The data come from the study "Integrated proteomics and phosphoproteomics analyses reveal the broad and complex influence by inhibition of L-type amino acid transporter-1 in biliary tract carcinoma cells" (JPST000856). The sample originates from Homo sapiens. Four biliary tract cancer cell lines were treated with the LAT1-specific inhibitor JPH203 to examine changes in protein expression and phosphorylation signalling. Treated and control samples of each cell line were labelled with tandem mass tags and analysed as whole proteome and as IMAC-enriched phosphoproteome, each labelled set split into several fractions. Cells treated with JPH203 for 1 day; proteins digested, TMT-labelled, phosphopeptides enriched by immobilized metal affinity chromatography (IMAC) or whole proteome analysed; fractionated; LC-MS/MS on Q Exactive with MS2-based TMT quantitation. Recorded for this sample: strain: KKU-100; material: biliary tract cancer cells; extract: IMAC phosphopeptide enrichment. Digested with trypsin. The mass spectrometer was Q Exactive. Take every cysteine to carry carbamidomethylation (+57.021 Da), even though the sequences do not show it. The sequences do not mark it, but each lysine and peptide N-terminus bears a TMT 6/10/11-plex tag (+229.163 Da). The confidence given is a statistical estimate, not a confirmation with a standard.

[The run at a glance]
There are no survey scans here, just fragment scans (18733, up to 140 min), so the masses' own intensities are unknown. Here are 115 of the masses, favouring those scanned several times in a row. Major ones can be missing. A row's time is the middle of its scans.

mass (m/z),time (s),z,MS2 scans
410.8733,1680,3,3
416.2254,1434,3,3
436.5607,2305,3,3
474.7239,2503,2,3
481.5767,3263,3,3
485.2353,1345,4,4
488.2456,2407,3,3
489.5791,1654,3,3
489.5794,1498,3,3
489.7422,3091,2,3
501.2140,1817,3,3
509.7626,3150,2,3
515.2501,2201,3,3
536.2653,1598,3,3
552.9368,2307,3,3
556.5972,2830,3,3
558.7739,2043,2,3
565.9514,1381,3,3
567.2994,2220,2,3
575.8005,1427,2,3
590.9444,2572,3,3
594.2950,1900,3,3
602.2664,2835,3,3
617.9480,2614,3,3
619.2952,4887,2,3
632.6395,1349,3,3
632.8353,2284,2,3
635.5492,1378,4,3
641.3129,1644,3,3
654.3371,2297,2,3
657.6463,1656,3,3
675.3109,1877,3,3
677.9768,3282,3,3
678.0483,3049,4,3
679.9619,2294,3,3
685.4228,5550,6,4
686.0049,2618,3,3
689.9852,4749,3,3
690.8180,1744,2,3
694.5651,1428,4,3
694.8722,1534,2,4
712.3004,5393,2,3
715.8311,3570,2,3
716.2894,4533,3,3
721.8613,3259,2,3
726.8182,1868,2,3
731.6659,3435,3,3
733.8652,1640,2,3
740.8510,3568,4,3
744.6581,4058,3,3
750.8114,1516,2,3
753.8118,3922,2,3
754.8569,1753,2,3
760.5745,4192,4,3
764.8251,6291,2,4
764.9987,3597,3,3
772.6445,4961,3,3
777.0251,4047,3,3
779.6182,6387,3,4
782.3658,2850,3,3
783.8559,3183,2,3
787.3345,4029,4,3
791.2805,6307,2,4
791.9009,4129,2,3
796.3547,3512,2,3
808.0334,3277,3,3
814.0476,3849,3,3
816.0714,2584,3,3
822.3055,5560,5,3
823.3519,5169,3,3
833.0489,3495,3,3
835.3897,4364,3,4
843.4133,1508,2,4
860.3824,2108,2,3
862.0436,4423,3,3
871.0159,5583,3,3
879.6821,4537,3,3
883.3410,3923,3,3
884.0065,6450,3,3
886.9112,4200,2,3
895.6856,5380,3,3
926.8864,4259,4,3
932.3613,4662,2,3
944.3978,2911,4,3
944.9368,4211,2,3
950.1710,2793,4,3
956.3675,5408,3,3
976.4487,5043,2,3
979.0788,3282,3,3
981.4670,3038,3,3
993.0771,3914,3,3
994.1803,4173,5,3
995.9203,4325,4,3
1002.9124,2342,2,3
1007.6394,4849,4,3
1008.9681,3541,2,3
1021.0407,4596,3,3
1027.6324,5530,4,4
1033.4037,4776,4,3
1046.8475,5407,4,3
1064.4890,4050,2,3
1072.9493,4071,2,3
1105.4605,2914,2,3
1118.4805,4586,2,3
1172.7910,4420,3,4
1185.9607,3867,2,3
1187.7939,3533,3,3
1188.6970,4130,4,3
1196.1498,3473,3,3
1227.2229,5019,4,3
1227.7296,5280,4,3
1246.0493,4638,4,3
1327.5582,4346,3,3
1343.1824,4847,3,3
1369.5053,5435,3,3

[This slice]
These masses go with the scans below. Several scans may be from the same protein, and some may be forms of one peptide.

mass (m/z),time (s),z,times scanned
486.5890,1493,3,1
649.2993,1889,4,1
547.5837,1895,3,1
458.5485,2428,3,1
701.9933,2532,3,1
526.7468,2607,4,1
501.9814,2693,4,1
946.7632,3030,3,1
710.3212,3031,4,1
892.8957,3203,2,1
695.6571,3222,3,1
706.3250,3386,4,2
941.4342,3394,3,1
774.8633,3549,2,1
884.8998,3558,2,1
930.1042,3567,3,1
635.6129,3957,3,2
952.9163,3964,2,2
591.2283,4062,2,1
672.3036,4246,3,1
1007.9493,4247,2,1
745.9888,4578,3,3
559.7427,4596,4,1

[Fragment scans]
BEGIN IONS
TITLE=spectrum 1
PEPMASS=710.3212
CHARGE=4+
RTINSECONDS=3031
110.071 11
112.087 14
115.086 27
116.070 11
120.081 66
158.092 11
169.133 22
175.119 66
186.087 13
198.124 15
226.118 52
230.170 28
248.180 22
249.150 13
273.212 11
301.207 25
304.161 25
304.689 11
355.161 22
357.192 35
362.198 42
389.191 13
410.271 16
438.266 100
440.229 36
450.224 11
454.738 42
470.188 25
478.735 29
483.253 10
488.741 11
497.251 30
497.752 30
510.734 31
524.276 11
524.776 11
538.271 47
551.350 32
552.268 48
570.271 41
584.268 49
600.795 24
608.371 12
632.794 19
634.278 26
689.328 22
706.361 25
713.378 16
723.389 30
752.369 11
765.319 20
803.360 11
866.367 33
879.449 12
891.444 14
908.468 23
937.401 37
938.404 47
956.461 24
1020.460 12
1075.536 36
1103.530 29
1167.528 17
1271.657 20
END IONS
Peptide call: RM[Oxidation]EDEGGFPVPQEN[Deamidated]GQPES[Phospho]PRR, probability 0.90
Protein: Protein FAM83H (FAM83H, Q6ZRV2)
Assigned peaks: 175.119 is y1; 389.191 is b4(2+); 1020.460 is b7; 510.734 is b7(2+); 1167.528 is b8; 584.268 is b8(2+); 632.794 is b9(2+); 158.092 is y1-NH3; 249.150 is y4-H3PO4(2+); 723.389 is y6-H3PO4; 803.360 is y6-H2O; 362.198 is y6-H3PO4(2+); 908.468 is y8-H3PO4; 454.738 is y8-H3PO4(2+); 689.328 is y12-H3PO4(2+); 713.378 is b4-CH4SO; 956.461 is b7-CH4SO; 1103.530 is b8-CH4SO; 355.161 is int(PQE); 470.188 is int(PQEN[Deamidated]); 112.087 is Imm-R-NH3; 120.081 is Imm-F; 230.170 is whole tag

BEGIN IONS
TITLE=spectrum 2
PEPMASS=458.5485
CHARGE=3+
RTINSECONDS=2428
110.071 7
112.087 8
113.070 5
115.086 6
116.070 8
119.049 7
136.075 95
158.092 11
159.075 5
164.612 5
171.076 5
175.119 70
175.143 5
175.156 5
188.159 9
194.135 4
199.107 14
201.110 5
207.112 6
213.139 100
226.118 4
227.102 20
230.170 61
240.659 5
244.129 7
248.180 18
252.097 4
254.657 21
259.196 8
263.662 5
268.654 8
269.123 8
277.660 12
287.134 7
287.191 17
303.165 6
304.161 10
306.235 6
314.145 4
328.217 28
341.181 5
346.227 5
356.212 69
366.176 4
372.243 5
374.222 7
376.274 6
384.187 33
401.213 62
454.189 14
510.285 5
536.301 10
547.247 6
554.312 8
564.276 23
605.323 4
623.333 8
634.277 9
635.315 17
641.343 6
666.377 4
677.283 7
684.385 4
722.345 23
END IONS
Peptide call: GS[Phospho]PTSAYPER, probability 0.98
Protein: Protein FAM83H (FAM83H, Q6ZRV2)
Assigned peaks: 175.119 is y1; 304.161 is y2; 401.213 is y3; 201.110 is y3(2+); 564.276 is y4; 635.315 is y5; 722.345 is y6; 287.191 is b1; 454.189 is b2; 158.092 is y1-NH3; 287.134 is y2-NH3; 384.187 is y3-NH3; 547.247 is y4-NH3; 356.212 is b2-H3PO4; 554.312 is b4-H3PO4; 634.277 is b4-H2O; 641.343 is b5-H3PO4; 259.196 is a1; 159.075 is int(SA); 199.107 is int(PT); 227.102 is int(PE); 112.087 is Imm-R-NH3; 136.075 is Imm-Y; 230.170 is whole tag

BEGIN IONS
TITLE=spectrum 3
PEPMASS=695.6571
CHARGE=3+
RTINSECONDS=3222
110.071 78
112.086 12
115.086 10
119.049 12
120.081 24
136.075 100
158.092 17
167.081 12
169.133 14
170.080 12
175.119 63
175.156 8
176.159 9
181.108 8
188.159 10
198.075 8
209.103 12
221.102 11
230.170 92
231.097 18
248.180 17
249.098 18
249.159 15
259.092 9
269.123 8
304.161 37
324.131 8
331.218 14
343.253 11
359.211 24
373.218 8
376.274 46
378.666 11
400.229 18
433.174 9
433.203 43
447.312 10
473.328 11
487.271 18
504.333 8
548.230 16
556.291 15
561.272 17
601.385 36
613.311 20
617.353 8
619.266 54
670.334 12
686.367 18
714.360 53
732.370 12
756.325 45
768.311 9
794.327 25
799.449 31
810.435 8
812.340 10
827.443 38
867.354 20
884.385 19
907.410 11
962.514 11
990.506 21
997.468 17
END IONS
Peptide call: EQS[Phospho]GTIYLQHADEER, probability 0.95
Protein: Nuclear pore glycoprotein p62 (NUP62, P37198)
Assigned peaks: 175.119 is y1; 304.161 is y2; 433.203 is y3; 548.230 is y4; 619.266 is y5; 756.325 is y6; 378.666 is y6(2+); 884.385 is y7; 997.468 is y8; 359.211 is b1; 487.271 is b2; 812.340 is b5; 158.092 is y1-NH3; 867.354 is y7-NH3; 556.291 is b3-H3PO4; 613.311 is b4-H3PO4; 714.360 is b5-H3PO4; 794.327 is b5-H2O; 827.443 is b6-H3PO4; 907.410 is b6-H2O; 990.506 is b7-H3PO4; 331.218 is a1; 181.108 is int(HA-CO); 209.103 is int(HA); 231.097 is int(EE-CO); 259.092 is int(EE); 324.131 is int(HAD); 110.071 is Imm-H; 112.086 is Imm-R-NH3; 136.075 is Imm-Y; 230.170 is whole tag

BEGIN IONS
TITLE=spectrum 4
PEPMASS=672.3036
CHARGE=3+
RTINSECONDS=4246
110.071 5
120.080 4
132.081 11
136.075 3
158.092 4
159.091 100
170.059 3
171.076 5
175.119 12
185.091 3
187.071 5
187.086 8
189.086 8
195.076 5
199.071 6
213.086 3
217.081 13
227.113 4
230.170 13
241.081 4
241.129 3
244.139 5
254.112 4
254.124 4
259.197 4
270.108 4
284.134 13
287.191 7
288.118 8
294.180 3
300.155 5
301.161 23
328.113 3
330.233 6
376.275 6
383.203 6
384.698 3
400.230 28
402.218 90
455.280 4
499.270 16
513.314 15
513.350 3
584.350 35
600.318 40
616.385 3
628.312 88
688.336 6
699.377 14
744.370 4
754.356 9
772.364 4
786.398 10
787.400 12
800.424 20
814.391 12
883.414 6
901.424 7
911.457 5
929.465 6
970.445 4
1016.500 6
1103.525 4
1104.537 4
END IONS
Peptide call: GDPEWSSETDALVGS[Phospho]R, probability 0.99
Protein: Transmembrane protein 179B (TMEM179B, Q7Z7N9)
Assigned peaks: 175.119 is y1; 287.191 is b1; 402.218 is b2; 499.270 is b3; 628.312 is b4; 814.391 is b5; 901.424 is b6; 158.092 is y1-NH3; 244.139 is y2-H3PO4; 301.161 is y3-H3PO4; 400.230 is y4-H3PO4; 513.314 is y5-H3PO4; 584.350 is y6-H3PO4; 699.377 is y7-H3PO4; 800.424 is y8-H3PO4; 929.465 is y9-H3PO4; 1016.500 is y10-H3PO4; 1103.525 is y11-H3PO4; 883.414 is b6-H2O; 970.445 is b7-H2O; 259.197 is a1; 600.318 is a4; 786.398 is a5; 185.091 is int(DP-CO); 187.071 is int(DA); 189.086 is int(SE-CO); 199.071 is int(SE-H2O); 213.086 is int(DP); 217.081 is int(SE); 270.108 is int(TDA-H2O); 288.118 is int(TDA); 300.155 is int(DAL); 159.091 is Imm-W; 230.170 is whole tag; 1104.537 is y11-H3PO4+i

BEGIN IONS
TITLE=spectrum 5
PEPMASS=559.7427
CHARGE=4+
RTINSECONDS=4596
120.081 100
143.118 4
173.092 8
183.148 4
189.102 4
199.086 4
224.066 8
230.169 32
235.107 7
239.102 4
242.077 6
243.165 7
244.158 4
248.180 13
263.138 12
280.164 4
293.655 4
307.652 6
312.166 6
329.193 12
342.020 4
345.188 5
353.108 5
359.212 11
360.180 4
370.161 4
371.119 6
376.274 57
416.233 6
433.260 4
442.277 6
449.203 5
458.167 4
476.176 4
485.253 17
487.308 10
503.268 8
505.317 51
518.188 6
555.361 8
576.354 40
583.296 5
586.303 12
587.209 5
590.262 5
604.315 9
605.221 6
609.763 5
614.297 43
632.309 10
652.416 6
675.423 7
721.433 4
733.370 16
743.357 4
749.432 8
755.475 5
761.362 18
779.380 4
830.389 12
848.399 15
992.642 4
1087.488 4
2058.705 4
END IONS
Peptide call: EGSEFS[Phospho]FS[Phospho]DGEVAEK, probability 0.90; or EGS[Phospho]EFSFS[Phospho]DGEVAEK, probability 0.05
Protein: Serine/threonine-protein kinase RIO2 (RIOK2, Q9BVS4)
Assigned peaks (first sequence): 376.274 is y1; 505.317 is y2; 576.354 is y3; 675.423 is y4; 359.212 is b1; 416.233 is b2; 503.268 is b3; 632.309 is b4; 779.380 is b5; 487.308 is y2-H2O; 244.158 is y2-H2O(2+); 280.164 is y3-NH3(2+); 485.253 is b3-H2O; 614.297 is b4-H2O; 761.362 is b5-H2O; 848.399 is b6-H3PO4; 604.315 is a4; 120.081 is Imm-F; 230.169 is whole tag

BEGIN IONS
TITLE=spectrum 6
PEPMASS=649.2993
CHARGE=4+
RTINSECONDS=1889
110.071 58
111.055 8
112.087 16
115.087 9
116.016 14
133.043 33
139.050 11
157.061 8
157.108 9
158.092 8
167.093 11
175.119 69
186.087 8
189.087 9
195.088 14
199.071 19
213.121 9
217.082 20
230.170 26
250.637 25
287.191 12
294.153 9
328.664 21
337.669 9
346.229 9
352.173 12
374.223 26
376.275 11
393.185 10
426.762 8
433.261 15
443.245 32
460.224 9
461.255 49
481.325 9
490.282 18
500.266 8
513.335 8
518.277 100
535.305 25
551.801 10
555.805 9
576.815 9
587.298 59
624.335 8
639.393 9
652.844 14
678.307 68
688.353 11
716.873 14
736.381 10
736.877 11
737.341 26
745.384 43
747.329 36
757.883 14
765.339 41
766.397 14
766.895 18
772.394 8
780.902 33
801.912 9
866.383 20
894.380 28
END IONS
Peptide call: GSSGCSEAGGAGHEEGRAS[Phospho]PLRR, probability 0.90
Protein: (E3-independent) E2 ubiquitin-conjugating enzyme (UBE2O, Q9C0C9)
Assigned peaks: 175.119 is y1; 287.191 is b1; 374.223 is b2; 461.255 is b3; 518.277 is b4; 678.307 is b5; 765.339 is b6; 894.380 is b7; 157.108 is y1-H2O; 158.092 is y1-NH3; 576.815 is y10-H3PO4(2+); 766.397 is y15-H3PO4(2+); 801.912 is y16-H3PO4(2+); 443.245 is b3-H2O; 500.266 is b4-H2O; 747.329 is b6-H2O; 346.229 is a2; 433.261 is a3; 490.282 is a4; 737.341 is a6; 866.383 is a7; 167.093 is int(GH-CO); 186.087 is int(AGG); 189.087 is int(SE-CO); 195.088 is int(GH); 199.071 is int(SE-H2O); 217.082 is int(SE); 110.071 is Imm-H; 112.087 is Imm-R-NH3; 133.043 is Imm-C(cam); 230.170 is whole tag; 766.895 is y15-H3PO4(2+)+i

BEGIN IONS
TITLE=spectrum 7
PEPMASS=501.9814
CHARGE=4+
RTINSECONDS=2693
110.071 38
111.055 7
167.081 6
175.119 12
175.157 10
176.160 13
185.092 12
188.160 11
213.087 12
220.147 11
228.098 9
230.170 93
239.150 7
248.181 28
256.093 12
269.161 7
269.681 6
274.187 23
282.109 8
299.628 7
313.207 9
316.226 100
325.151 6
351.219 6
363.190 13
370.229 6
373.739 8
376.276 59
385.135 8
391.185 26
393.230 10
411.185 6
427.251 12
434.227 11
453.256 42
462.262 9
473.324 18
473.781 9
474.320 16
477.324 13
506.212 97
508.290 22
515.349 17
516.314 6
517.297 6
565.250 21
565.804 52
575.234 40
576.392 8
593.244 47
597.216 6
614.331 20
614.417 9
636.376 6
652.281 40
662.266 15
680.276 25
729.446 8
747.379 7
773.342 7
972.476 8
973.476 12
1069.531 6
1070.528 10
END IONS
Peptide call: not identified

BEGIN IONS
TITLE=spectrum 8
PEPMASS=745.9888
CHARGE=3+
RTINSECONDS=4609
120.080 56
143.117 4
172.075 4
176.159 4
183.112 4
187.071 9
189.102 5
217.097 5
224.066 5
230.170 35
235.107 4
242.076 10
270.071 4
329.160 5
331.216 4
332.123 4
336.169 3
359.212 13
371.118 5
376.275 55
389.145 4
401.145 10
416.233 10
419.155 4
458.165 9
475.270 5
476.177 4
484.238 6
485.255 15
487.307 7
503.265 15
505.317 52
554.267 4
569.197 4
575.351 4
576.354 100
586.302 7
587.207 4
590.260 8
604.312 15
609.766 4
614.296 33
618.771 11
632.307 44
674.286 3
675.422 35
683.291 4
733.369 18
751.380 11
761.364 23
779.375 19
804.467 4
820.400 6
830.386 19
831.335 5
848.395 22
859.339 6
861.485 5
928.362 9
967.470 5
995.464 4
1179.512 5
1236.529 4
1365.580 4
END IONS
Same neutral mass as scan 5, in a different charge state and at about the same time. Shared peaks include that scan's b2, b3, b4, b5, y1, y2, y3 and y4.
Peptide call: EGSEFS[Phospho]FS[Phospho]DGEVAEK, probability 0.99
Protein: Serine/threonine-protein kinase RIO2 (RIOK2, Q9BVS4)
Assigned peaks: 376.275 is y1; 505.317 is y2; 576.354 is y3; 675.422 is y4; 804.467 is y5; 861.485 is y6; 359.212 is b1; 416.233 is b2; 503.265 is b3; 632.307 is b4; 779.375 is b5; 487.307 is y2-H2O; 485.255 is b3-H2O; 614.296 is b4-H2O; 761.364 is b5-H2O; 848.395 is b6-H3PO4; 928.362 is b6-H2O; 995.464 is b7-H3PO4; 331.216 is a1; 475.270 is a3; 604.312 is a4; 751.380 is a5; 187.071 is int(GE); 120.080 is Imm-F; 230.170 is whole tag

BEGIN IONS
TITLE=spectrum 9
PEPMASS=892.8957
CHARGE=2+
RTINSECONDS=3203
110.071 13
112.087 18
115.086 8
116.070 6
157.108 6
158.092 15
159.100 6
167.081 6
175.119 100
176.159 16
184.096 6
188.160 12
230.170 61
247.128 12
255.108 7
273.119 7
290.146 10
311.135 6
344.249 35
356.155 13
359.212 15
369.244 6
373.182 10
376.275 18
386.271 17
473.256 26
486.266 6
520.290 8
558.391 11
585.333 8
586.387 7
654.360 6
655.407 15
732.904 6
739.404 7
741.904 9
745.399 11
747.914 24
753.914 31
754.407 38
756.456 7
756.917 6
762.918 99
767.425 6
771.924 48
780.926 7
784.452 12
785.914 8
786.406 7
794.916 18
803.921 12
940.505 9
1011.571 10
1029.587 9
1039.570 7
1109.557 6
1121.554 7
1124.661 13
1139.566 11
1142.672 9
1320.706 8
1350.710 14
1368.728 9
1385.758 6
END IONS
Peptide call: RSLS[Phospho]ESS[Phospho]VIM[Oxidation]DR, probability 0.50; or RSLS[Phospho]ES[Phospho]SVIM[Oxidation]DR, probability 0.40; or RSLSES[Phospho]S[Phospho]VIM[Oxidation]DR, probability 0.05
Protein: Zinc finger protein 106 (ZNF106, Q9H2Y7)
Assigned peaks (first sequence): 175.119 is y1; 290.146 is y2; 386.271 is b1; 586.387 is b3; 157.108 is y1-H2O; 158.092 is y1-NH3; 273.119 is y2-NH3; 373.182 is y3-CH4SO; 486.266 is y4-CH4SO; 585.333 is y5-CH4SO; 655.407 is b4-H3PO4; 784.452 is b5-H3PO4; 558.391 is a3; 112.087 is Imm-R-NH3; 230.170 is whole tag

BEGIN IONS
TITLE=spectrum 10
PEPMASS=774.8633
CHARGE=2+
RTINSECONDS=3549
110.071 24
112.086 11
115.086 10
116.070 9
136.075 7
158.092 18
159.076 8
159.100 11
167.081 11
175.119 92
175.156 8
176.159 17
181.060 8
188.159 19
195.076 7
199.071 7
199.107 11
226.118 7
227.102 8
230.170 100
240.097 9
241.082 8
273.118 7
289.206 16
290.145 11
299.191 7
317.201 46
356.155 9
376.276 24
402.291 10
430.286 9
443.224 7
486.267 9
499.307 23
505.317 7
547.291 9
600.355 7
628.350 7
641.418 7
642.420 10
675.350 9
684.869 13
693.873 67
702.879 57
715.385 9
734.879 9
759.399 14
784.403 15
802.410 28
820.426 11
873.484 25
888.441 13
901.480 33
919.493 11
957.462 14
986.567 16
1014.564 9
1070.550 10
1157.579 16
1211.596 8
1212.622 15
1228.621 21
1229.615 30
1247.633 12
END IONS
Peptide call: SLS[Phospho]ESSVIM[Oxidation]DR, probability 0.80; or SLSES[Phospho]SVIM[Oxidation]DR, probability 0.10; or SLSESS[Phospho]VIM[Oxidation]DR, probability 0.05
Protein: Zinc finger protein 106 (ZNF106, Q9H2Y7)
Assigned peaks (first sequence): 175.119 is y1; 290.145 is y2; 317.201 is b1; 430.286 is b2; 158.092 is y1-NH3; 273.118 is y2-NH3; 486.267 is y4-CH4SO; 759.399 is y7-CH4SO; 888.441 is y8-CH4SO; 499.307 is b3-H3PO4; 628.350 is b4-H3PO4; 715.385 is b5-H3PO4; 802.410 is b6-H3PO4; 901.480 is b7-H3PO4; 1014.564 is b8-H3PO4; 289.206 is a1; 402.291 is a2; 112.086 is Imm-R-NH3; 230.170 is whole tag

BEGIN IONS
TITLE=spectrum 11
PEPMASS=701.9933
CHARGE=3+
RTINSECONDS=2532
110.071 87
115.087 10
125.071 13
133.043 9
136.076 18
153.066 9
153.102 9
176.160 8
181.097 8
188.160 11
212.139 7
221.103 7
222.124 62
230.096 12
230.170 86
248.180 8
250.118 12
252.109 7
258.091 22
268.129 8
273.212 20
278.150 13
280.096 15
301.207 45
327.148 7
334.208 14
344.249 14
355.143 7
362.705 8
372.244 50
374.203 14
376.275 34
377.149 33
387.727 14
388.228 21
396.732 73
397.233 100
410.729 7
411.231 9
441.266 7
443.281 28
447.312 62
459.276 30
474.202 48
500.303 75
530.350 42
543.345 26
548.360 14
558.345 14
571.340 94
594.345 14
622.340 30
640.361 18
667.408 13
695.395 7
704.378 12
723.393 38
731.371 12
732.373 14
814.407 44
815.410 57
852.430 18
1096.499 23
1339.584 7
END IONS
Peptide call: AASYTEEDENHT[Phospho]AK, probability 0.99
Protein: Desmoglein-2 (DSG2, Q14126)
Assigned peaks: 376.275 is y1; 447.312 is y2; 301.207 is b1; 372.244 is b2; 459.276 is b3; 622.340 is b4; 723.393 is b5; 852.430 is b6; 1096.499 is b8; 1339.584 is b10; 530.350 is y3-H3PO4; 667.408 is y4-H3PO4; 334.208 is y4-H3PO4(2+); 441.266 is b3-H2O; 273.212 is a1; 344.249 is a2; 594.345 is a4; 695.395 is a5; 110.071 is Imm-H; 136.076 is Imm-Y; 230.170 is whole tag

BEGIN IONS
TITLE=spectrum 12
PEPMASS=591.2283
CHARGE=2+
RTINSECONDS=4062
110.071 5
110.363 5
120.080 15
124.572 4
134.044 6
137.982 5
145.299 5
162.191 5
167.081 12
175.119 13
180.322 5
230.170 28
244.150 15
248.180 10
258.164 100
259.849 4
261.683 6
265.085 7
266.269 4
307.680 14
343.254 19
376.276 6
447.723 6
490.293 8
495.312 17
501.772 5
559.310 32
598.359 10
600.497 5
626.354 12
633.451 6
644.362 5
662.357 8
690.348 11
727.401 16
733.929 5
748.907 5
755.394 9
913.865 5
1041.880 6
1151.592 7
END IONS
Peptide call: LM[Oxidation]S[Phospho]MEMD, probability 0.99
Protein: Prostaglandin F2 receptor negative regulator (PTGFRN, Q9P2B2)
Assigned peaks: 134.044 is y1; 265.085 is y2; 343.254 is b1; 490.293 is b2; 559.310 is b3-H3PO4; 690.348 is b4-H3PO4; 230.170 is whole tag

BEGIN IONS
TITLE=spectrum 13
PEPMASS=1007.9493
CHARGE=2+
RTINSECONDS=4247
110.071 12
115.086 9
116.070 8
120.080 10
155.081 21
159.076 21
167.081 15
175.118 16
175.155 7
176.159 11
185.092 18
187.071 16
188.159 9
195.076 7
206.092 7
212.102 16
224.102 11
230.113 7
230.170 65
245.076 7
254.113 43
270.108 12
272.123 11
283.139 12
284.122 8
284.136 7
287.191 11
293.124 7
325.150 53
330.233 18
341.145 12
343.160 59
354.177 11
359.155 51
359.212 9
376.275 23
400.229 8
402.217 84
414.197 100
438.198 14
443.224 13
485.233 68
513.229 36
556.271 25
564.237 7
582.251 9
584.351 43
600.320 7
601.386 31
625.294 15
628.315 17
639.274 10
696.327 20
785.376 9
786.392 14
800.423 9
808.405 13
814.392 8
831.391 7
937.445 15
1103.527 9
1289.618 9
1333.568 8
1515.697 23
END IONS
The same neutral mass as scan 4, in a different charge state and at about the same time. The peaks in common include scan 4's b1, b2, b4, b5 and y1.
Peptide call: GDPEWSSETDALVGS[Phospho]R, probability 0.99
Protein: Transmembrane protein 179B (TMEM179B, Q7Z7N9)
Assigned peaks: 175.118 is y1; 287.191 is b1; 402.217 is b2; 628.315 is b4; 814.392 is b5; 1333.568 is b10; 400.229 is y4-H3PO4; 584.351 is y6-H3PO4; 800.423 is y8-H3PO4; 1103.527 is y11-H3PO4; 1289.618 is y12-H3PO4; 1515.697 is y14-H3PO4; 600.320 is a4; 786.392 is a5; 230.170 is whole tag

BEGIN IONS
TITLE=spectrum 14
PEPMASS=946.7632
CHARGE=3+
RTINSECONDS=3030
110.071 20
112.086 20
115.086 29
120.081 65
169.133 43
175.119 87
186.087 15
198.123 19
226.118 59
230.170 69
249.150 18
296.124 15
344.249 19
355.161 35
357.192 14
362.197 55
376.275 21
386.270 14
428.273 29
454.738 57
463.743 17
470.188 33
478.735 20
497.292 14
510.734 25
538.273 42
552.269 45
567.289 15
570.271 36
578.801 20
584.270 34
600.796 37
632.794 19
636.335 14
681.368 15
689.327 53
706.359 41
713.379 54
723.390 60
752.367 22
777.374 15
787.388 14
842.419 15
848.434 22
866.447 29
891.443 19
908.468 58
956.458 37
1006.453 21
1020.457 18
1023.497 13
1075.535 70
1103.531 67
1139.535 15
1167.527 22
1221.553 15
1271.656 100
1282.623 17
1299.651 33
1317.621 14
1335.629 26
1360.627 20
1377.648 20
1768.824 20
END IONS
The same neutral mass as scan 1, in a different charge state and at about the same time. Recurring here: that scan's b7, b7(2+), b8, b8(2+), b9(2+) and y1.
Peptide call: RM[Oxidation]EDEGGFPVPQEN[Deamidated]GQPES[Phospho]PRR, probability 0.90
Protein: Protein FAM83H (FAM83H, Q6ZRV2)
Assigned peaks: 175.119 is y1; 428.273 is y3; 1006.453 is y8; 386.270 is b1; 777.374 is b4; 1020.457 is b7; 510.734 is b7(2+); 1167.527 is b8; 584.270 is b8(2+); 632.794 is b9(2+); 497.292 is y4-H3PO4; 249.150 is y4-H3PO4(2+); 723.390 is y6-H3PO4; 362.197 is y6-H3PO4(2+); 908.468 is y8-H3PO4; 454.738 is y8-H3PO4(2+); 1023.497 is y9-H3PO4; 1377.648 is y12-H3PO4; 689.327 is y12-H3PO4(2+); 787.388 is y14-H3PO4(2+); 713.379 is b4-CH4SO; 842.419 is b5-CH4SO; 956.458 is b7-CH4SO; 1103.531 is b8-CH4SO; 1299.651 is b10-CH4SO; 1768.824 is b14-CH4SO; 1139.535 is a8; 355.161 is int(PQE); 470.188 is int(PQEN[Deamidated]); 112.086 is Imm-R-NH3; 120.081 is Imm-F; 230.170 is whole tag

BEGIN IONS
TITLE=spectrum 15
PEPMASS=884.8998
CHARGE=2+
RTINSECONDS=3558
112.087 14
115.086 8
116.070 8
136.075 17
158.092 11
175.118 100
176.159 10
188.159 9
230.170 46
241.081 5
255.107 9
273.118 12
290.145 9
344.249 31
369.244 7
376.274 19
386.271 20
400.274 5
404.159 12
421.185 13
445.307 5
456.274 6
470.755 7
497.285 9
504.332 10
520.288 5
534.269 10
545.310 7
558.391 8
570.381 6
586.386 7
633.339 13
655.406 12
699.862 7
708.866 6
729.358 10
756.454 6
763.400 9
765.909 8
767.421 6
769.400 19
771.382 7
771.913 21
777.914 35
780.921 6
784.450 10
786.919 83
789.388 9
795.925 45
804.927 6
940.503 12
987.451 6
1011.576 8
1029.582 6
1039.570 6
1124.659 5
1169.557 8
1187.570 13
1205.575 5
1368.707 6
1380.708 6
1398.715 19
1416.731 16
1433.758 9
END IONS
Peptide call: RSLS[Phospho]ESS[Phospho]VIMDR, probability 0.70; or RSLS[Phospho]ES[Phospho]SVIMDR, probability 0.20
Protein: Zinc finger protein 106 (ZNF106, Q9H2Y7)
Assigned peaks (first sequence): 175.118 is y1; 290.145 is y2; 421.185 is y3; 534.269 is y4; 633.339 is y5; 386.271 is b1; 586.386 is b3; 158.092 is y1-NH3; 273.118 is y2-NH3; 404.159 is y3-NH3; 789.388 is y7-H3PO4; 456.274 is b2-NH3; 655.406 is b4-H3PO4; 784.450 is b5-H3PO4; 445.307 is a2; 558.391 is a3; 112.087 is Imm-R-NH3; 230.170 is whole tag

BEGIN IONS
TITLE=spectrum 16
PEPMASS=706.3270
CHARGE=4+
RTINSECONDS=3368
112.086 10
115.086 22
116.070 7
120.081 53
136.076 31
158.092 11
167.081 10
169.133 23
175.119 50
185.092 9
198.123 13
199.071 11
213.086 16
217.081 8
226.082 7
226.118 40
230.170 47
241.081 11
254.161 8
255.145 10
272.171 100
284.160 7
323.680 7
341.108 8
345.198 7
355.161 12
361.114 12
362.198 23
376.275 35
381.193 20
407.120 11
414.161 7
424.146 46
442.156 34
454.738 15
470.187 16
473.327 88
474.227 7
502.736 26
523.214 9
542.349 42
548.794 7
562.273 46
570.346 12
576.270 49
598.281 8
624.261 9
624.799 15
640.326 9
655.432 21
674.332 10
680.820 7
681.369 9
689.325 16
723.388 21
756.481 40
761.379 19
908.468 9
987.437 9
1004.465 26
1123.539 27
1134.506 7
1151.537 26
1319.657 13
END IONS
Compared with scan 1, this peptide measures about 15.98 Da lighter. The peaks in common include that scan's y1. Moved by the same mass, divided by the ion's charge: that scan's b4(2+) to 381.193, b7 to 1004.465, b7(2+) to 502.736, b8 to 1151.537, b8(2+) to 576.270.
Peptide call: RMEDEGGFPVPQEN[Deamidated]GQPES[Phospho]PRR, probability 0.80; or RMEDEGGFPVPQENGQPES[Phospho]PRR selected as M+1, probability 0.05
Protein: Protein FAM83H (FAM83H, Q6ZRV2)
Assigned peaks (first sequence): 175.119 is y1; 323.680 is b3(2+); 761.379 is b4; 381.193 is b4(2+); 474.227 is b6(2+); 1004.465 is b7; 502.736 is b7(2+); 1151.537 is b8; 576.270 is b8(2+); 624.799 is b9(2+); 674.332 is b10(2+); 158.092 is y1-NH3; 723.388 is y6-H3PO4; 362.198 is y6-H3PO4(2+); 908.468 is y8-H3PO4; 454.738 is y8-H3PO4(2+); 689.325 is y12-H3PO4(2+); 987.437 is b7-NH3; 1134.506 is b8-NH3; 1123.539 is a8; 355.161 is int(PQE); 470.187 is int(PQEN[Deamidated]); 112.086 is Imm-R-NH3; 120.081 is Imm-F; 230.170 is whole tag

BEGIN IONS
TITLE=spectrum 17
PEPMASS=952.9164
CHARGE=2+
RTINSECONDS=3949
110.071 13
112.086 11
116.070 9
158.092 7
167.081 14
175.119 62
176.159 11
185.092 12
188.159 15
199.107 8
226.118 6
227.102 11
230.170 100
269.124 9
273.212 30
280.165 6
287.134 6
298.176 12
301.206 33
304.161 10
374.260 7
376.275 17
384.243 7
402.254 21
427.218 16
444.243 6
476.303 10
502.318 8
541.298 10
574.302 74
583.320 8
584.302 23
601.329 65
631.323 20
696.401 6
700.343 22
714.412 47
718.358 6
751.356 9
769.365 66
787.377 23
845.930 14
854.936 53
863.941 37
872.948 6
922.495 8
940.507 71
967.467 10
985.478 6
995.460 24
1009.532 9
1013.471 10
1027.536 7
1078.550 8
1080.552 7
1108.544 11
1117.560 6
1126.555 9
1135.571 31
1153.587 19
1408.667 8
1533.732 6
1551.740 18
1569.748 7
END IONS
Peptide call: ATGDGS[Phospho]S[Phospho]PELPSLER, probability 0.90; or ATGDGSS[Phospho]PELPS[Phospho]LER, probability 0.05
Protein: Zinc finger protein 106 (ZNF106, Q9H2Y7)
Assigned peaks (first sequence): 175.119 is y1; 304.161 is y2; 601.329 is y5; 714.412 is y6; 940.507 is y8; 301.206 is b1; 402.254 is b2; 574.302 is b4; 631.323 is b5; 158.092 is y1-NH3; 287.134 is y2-NH3; 583.320 is y5-H2O; 584.302 is y5-NH3; 696.401 is y6-H2O; 922.495 is y8-H2O; 1009.532 is y9-H3PO4; 384.243 is b2-H2O; 700.343 is b6-H3PO4; 273.212 is a1; 374.260 is a2; 167.081 is int(PS-H2O); 185.092 is int(PS); 199.107 is int(PE-CO); 227.102 is int(PE); 280.165 is int(LPS-H2O); 298.176 is int(LPS); 427.218 is int(ELPS); 112.086 is Imm-R-NH3; 230.170 is whole tag

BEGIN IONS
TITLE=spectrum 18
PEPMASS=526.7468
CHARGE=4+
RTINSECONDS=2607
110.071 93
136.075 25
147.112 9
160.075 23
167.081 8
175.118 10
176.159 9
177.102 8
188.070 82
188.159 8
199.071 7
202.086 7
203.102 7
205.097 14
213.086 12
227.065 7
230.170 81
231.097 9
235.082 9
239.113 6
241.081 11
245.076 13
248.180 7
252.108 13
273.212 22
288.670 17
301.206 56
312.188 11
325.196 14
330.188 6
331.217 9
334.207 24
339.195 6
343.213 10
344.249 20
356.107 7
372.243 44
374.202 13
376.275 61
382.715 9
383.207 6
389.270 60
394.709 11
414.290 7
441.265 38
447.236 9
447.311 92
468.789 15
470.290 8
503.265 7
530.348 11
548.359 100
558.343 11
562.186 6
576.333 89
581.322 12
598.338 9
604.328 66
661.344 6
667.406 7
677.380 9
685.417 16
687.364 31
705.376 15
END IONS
The same neutral mass as scan 11, in a different charge state. A modification may sit on another residue here, which would move the fragments between the two sites. Recurring here: scan 11's b1, b2, y1 and y2.
Peptide call: AAS[Phospho]YTEEDENHTAK, probability 0.95
Protein: Desmoglein-2 (DSG2, Q14126)
Assigned peaks: 376.275 is y1; 447.311 is y2; 548.359 is y3; 685.417 is y4; 343.213 is y4(2+); 301.206 is b1; 372.243 is b2; 530.348 is y3-H2O; 667.406 is y4-H2O; 334.207 is y4-H2O(2+); 441.265 is b3-H3PO4; 604.328 is b4-H3PO4; 705.376 is b5-H3PO4; 273.212 is a1; 344.249 is a2; 203.102 is int(TE-CO); 213.086 is int(TE-H2O); 227.065 is int(ED-H2O); 231.097 is int(TE); 239.113 is int(HT); 245.076 is int(ED); 252.108 is int(NH); 110.071 is Imm-H; 136.075 is Imm-Y; 230.170 is whole tag

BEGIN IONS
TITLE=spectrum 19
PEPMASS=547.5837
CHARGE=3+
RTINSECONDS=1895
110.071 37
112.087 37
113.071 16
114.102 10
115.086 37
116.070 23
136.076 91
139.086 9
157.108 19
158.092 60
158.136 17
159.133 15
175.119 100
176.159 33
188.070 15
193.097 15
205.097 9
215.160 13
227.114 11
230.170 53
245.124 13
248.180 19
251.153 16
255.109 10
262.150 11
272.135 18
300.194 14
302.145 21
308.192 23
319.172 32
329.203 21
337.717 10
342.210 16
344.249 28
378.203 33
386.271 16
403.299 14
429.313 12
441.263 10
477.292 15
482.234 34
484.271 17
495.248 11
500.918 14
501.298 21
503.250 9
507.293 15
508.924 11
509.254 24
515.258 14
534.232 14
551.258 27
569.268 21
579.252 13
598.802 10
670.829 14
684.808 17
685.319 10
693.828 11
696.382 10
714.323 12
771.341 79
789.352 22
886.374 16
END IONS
Peptide call: RDRDGYS[Phospho]YGSR, probability 0.99
Protein: Serine/arginine-rich splicing factor 6 (SRSF6, Q13247)
Assigned peaks: 175.119 is y1; 262.150 is y2; 319.172 is y3; 482.234 is y4; 386.271 is b1; 501.298 is b2; 251.153 is b2(2+); 329.203 is b3(2+); 157.108 is y1-H2O; 158.092 is y1-NH3; 245.124 is y2-NH3; 302.145 is y3-NH3; 551.258 is y5-H3PO4; 714.323 is y6-H3PO4; 771.341 is y7-H3PO4; 886.374 is y8-H3PO4; 579.252 is y10-H3PO4(2+); 484.271 is b2-NH3; 378.203 is b4-NH3(2+); 272.135 is int(DR); 112.087 is Imm-R-NH3; 136.076 is Imm-Y; 230.170 is whole tag

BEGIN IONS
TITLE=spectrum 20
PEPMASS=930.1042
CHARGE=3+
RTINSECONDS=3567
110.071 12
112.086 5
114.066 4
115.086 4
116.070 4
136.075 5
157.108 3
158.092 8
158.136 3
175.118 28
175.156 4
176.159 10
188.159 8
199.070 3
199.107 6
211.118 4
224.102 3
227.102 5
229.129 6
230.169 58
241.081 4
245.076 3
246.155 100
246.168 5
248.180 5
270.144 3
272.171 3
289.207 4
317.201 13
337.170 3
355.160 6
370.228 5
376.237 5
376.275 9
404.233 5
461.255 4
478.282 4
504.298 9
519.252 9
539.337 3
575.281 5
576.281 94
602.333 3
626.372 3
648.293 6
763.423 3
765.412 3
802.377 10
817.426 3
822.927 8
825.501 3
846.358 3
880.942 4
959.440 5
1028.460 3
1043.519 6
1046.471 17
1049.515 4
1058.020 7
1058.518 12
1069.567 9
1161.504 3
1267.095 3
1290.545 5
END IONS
Peptide call: SSGDPEQIKEDSLS[Phospho]EESADAR, probability 0.95
Protein: Serine/threonine-protein kinase RIO2 (RIOK2, Q9BVS4)
Assigned peaks: 175.118 is y1; 246.155 is y2; 519.252 is y5; 648.293 is y6; 317.201 is b1; 404.233 is b2; 461.255 is b3; 576.281 is b4; 802.377 is b6; 1043.519 is b8; 765.412 is b10(2+); 822.927 is b11(2+); 157.108 is y1-H2O; 158.092 is y1-NH3; 229.129 is y2-NH3; 846.358 is y8-H3PO4; 959.440 is y9-H3PO4; 1046.471 is y10-H3PO4; 1161.504 is y11-H3PO4; 1290.545 is y12-H3PO4; 880.942 is y14-H3PO4(2+); 1058.020 is y17-H3PO4(2+); 289.207 is a1; 376.237 is a2; 199.107 is int(PE-CO); 227.102 is int(PE); 245.076 is int(ED); 355.160 is int(PEQ); 602.333 is int(KED); 825.501 is int(PEQIK); 112.086 is Imm-R-NH3; 230.169 is whole tag; 1058.518 is y17-H3PO4(2+)+i

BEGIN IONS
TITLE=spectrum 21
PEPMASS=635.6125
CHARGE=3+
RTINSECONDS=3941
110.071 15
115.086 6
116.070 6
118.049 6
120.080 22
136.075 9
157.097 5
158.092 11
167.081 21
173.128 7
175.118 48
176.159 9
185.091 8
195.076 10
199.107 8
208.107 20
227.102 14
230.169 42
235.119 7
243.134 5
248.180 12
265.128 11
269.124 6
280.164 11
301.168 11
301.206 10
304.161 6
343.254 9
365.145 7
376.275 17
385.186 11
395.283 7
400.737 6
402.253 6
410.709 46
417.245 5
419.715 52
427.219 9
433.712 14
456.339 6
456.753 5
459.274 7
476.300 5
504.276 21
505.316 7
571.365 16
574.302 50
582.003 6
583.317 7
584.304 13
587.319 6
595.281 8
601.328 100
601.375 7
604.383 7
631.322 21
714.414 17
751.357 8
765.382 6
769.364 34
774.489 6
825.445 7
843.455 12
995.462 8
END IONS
The same neutral mass as scan 17, in a different charge state and at about the same time. Recurring here: that scan's b1, b2, b4, b5, y1, y2, y5 and y6.
Peptide call: ATGDGS[Phospho]S[Phospho]PELPSLER, probability 0.99
Protein: Zinc finger protein 106 (ZNF106, Q9H2Y7)
Assigned peaks: 175.118 is y1; 304.161 is y2; 417.245 is y3; 504.276 is y4; 601.328 is y5; 301.168 is y5(2+); 714.414 is y6; 843.455 is y7; 301.206 is b1; 402.253 is b2; 459.274 is b3; 574.302 is b4; 631.322 is b5; 158.092 is y1-NH3; 583.317 is y5-H2O; 584.304 is y5-NH3; 825.445 is y7-H2O; 427.219 is int(ELPS); 230.169 is whole tag

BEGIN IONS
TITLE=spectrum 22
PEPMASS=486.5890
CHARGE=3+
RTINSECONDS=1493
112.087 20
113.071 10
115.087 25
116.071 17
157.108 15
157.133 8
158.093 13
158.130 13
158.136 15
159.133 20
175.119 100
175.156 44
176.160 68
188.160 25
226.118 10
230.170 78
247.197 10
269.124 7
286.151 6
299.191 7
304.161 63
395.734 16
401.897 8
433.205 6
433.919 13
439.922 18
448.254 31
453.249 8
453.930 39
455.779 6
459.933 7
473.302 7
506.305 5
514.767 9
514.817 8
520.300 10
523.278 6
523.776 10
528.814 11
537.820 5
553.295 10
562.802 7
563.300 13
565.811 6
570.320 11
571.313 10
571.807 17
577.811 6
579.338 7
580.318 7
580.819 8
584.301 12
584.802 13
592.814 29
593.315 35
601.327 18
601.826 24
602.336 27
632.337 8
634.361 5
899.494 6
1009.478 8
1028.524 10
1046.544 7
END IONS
Peptide call: S[Phospho]RDKEER, probability 0.99
Protein: U1 small nuclear ribonucleoprotein 70 kDa (SNRNP70, P08621)
Assigned peaks: 175.119 is y1; 304.161 is y2; 433.205 is y3; 395.734 is y4(2+); 453.249 is y5(2+); 157.108 is y1-H2O; 158.093 is y1-NH3; 286.151 is y2-H2O; 570.320 is b3-H3PO4; 528.814 is b5-H3PO4(2+); 453.930 is p-H3PO4(3+); 602.336 is int(DKE); 112.087 is Imm-R-NH3; 230.170 is whole tag

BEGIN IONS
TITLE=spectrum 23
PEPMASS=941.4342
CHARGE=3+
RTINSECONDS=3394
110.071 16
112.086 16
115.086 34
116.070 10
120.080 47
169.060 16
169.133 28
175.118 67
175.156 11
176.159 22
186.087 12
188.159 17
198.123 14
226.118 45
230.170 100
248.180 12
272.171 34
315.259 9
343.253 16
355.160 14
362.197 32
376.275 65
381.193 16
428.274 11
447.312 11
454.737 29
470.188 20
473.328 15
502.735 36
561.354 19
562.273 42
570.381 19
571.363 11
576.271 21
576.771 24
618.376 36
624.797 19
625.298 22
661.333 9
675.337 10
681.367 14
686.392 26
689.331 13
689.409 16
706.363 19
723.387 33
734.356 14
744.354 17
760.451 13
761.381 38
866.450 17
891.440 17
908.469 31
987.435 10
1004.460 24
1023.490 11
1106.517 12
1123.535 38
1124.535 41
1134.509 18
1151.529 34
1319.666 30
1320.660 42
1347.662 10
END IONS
Against scan 1, this peptide measures about 15.97 Da lighter. The peaks in common include that scan's y1. Moved by the same mass, divided by the ion's charge: scan 1's b4(2+) to 381.193, b7(2+) to 502.735, b8 to 1151.529, b8(2+) to 576.271, b9(2+) to 624.797.
Peptide call: RMEDEGGFPVPQEN[Deamidated]GQPES[Phospho]PRR, probability 0.90
Protein: Protein FAM83H (FAM83H, Q6ZRV2)
Assigned peaks: 175.118 is y1; 428.274 is y3; 761.381 is b4; 381.193 is b4(2+); 1004.460 is b7; 502.735 is b7(2+); 1151.529 is b8; 576.271 is b8(2+); 624.797 is b9(2+); 1347.662 is b10; 723.387 is y6-H3PO4; 362.197 is y6-H3PO4(2+); 908.469 is y8-H3PO4; 454.737 is y8-H3PO4(2+); 1023.490 is y9-H3PO4; 576.771 is y10-H3PO4(2+); 689.331 is y12-H3PO4(2+); 744.354 is b4-NH3; 987.435 is b7-NH3; 1134.509 is b8-NH3; 1123.535 is a8; 1319.666 is a10; 355.160 is int(PQE); 470.188 is int(PQEN[Deamidated]); 112.086 is Imm-R-NH3; 120.080 is Imm-F; 230.170 is whole tag; 625.298 is b9(2+)+i; 1124.535 is a8+i; 1320.660 is a10+i

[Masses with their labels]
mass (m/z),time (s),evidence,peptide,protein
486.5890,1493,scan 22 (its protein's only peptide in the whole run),S[Phospho]RDKEER,SNRNP70 (rests on one peptide)
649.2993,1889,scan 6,GSSGCSEAGGAGHEEGRAS[Phospho]PLRR,UBE2O
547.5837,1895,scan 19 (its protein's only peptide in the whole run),RDRDGYS[Phospho]YGSR,SRSF6 (rests on one peptide)
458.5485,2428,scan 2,GS[Phospho]PTSAYPER,FAM83H
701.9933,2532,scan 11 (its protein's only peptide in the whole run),AASYTEEDENHT[Phospho]AK,DSG2 (rests on one peptide)
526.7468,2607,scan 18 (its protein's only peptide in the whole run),AAS[Phospho]YTEEDENHTAK,DSG2 (rests on one peptide)
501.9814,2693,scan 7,no label,-
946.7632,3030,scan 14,RM[Oxidation]EDEGGFPVPQEN[Deamidated]GQPES[Phospho]PRR,FAM83H
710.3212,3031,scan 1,RM[Oxidation]EDEGGFPVPQEN[Deamidated]GQPES[Phospho]PRR,FAM83H
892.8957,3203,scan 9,RSLS[Phospho]ESS[Phospho]VIM[Oxidation]DR (site uncertain),ZNF106
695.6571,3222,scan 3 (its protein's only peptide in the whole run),EQS[Phospho]GTIYLQHADEER,NUP62 (rests on one peptide)
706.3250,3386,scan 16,RMEDEGGFPVPQEN[Deamidated]GQPES[Phospho]PRR (uncertain),FAM83H
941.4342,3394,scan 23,RMEDEGGFPVPQEN[Deamidated]GQPES[Phospho]PRR,FAM83H
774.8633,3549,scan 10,SLS[Phospho]ESSVIM[Oxidation]DR (site uncertain),ZNF106
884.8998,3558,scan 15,RSLS[Phospho]ESS[Phospho]VIMDR (site uncertain),ZNF106
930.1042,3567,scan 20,SSGDPEQIKEDSLS[Phospho]EESADAR,RIOK2
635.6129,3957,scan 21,ATGDGS[Phospho]S[Phospho]PELPSLER,ZNF106
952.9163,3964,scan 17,ATGDGS[Phospho]S[Phospho]PELPSLER (site uncertain),ZNF106
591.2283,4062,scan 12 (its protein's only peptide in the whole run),LM[Oxidation]S[Phospho]MEMD,PTGFRN (rests on one peptide)
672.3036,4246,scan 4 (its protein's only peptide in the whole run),GDPEWSSETDALVGS[Phospho]R,TMEM179B (rests on one peptide)
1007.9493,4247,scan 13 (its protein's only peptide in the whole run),GDPEWSSETDALVGS[Phospho]R,TMEM179B (rests on one peptide)
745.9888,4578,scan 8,EGSEFS[Phospho]FS[Phospho]DGEVAEK,RIOK2
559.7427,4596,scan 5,EGSEFS[Phospho]FS[Phospho]DGEVAEK (site uncertain),RIOK2

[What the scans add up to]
- Scans 1, 2, 14, 16 and 23: 2 peptides of Protein FAM83H (FAM83H, Q6ZRV2). These scans cover residues 869-878 and 980-1001 of its 1179 residues.
- Scans 5, 8 and 20: 2 peptides of Serine/threonine-protein kinase RIO2 (RIOK2, Q9BVS4). These scans cover residues 330-344 and 369-389 of its 552 residues.
- Scans 9, 10, 15, 17 and 21: 3 peptides of Zinc finger protein 106 (ZNF106, Q9H2Y7). These scans cover residues 858-869 and 1020-1034 of its 1883 residues.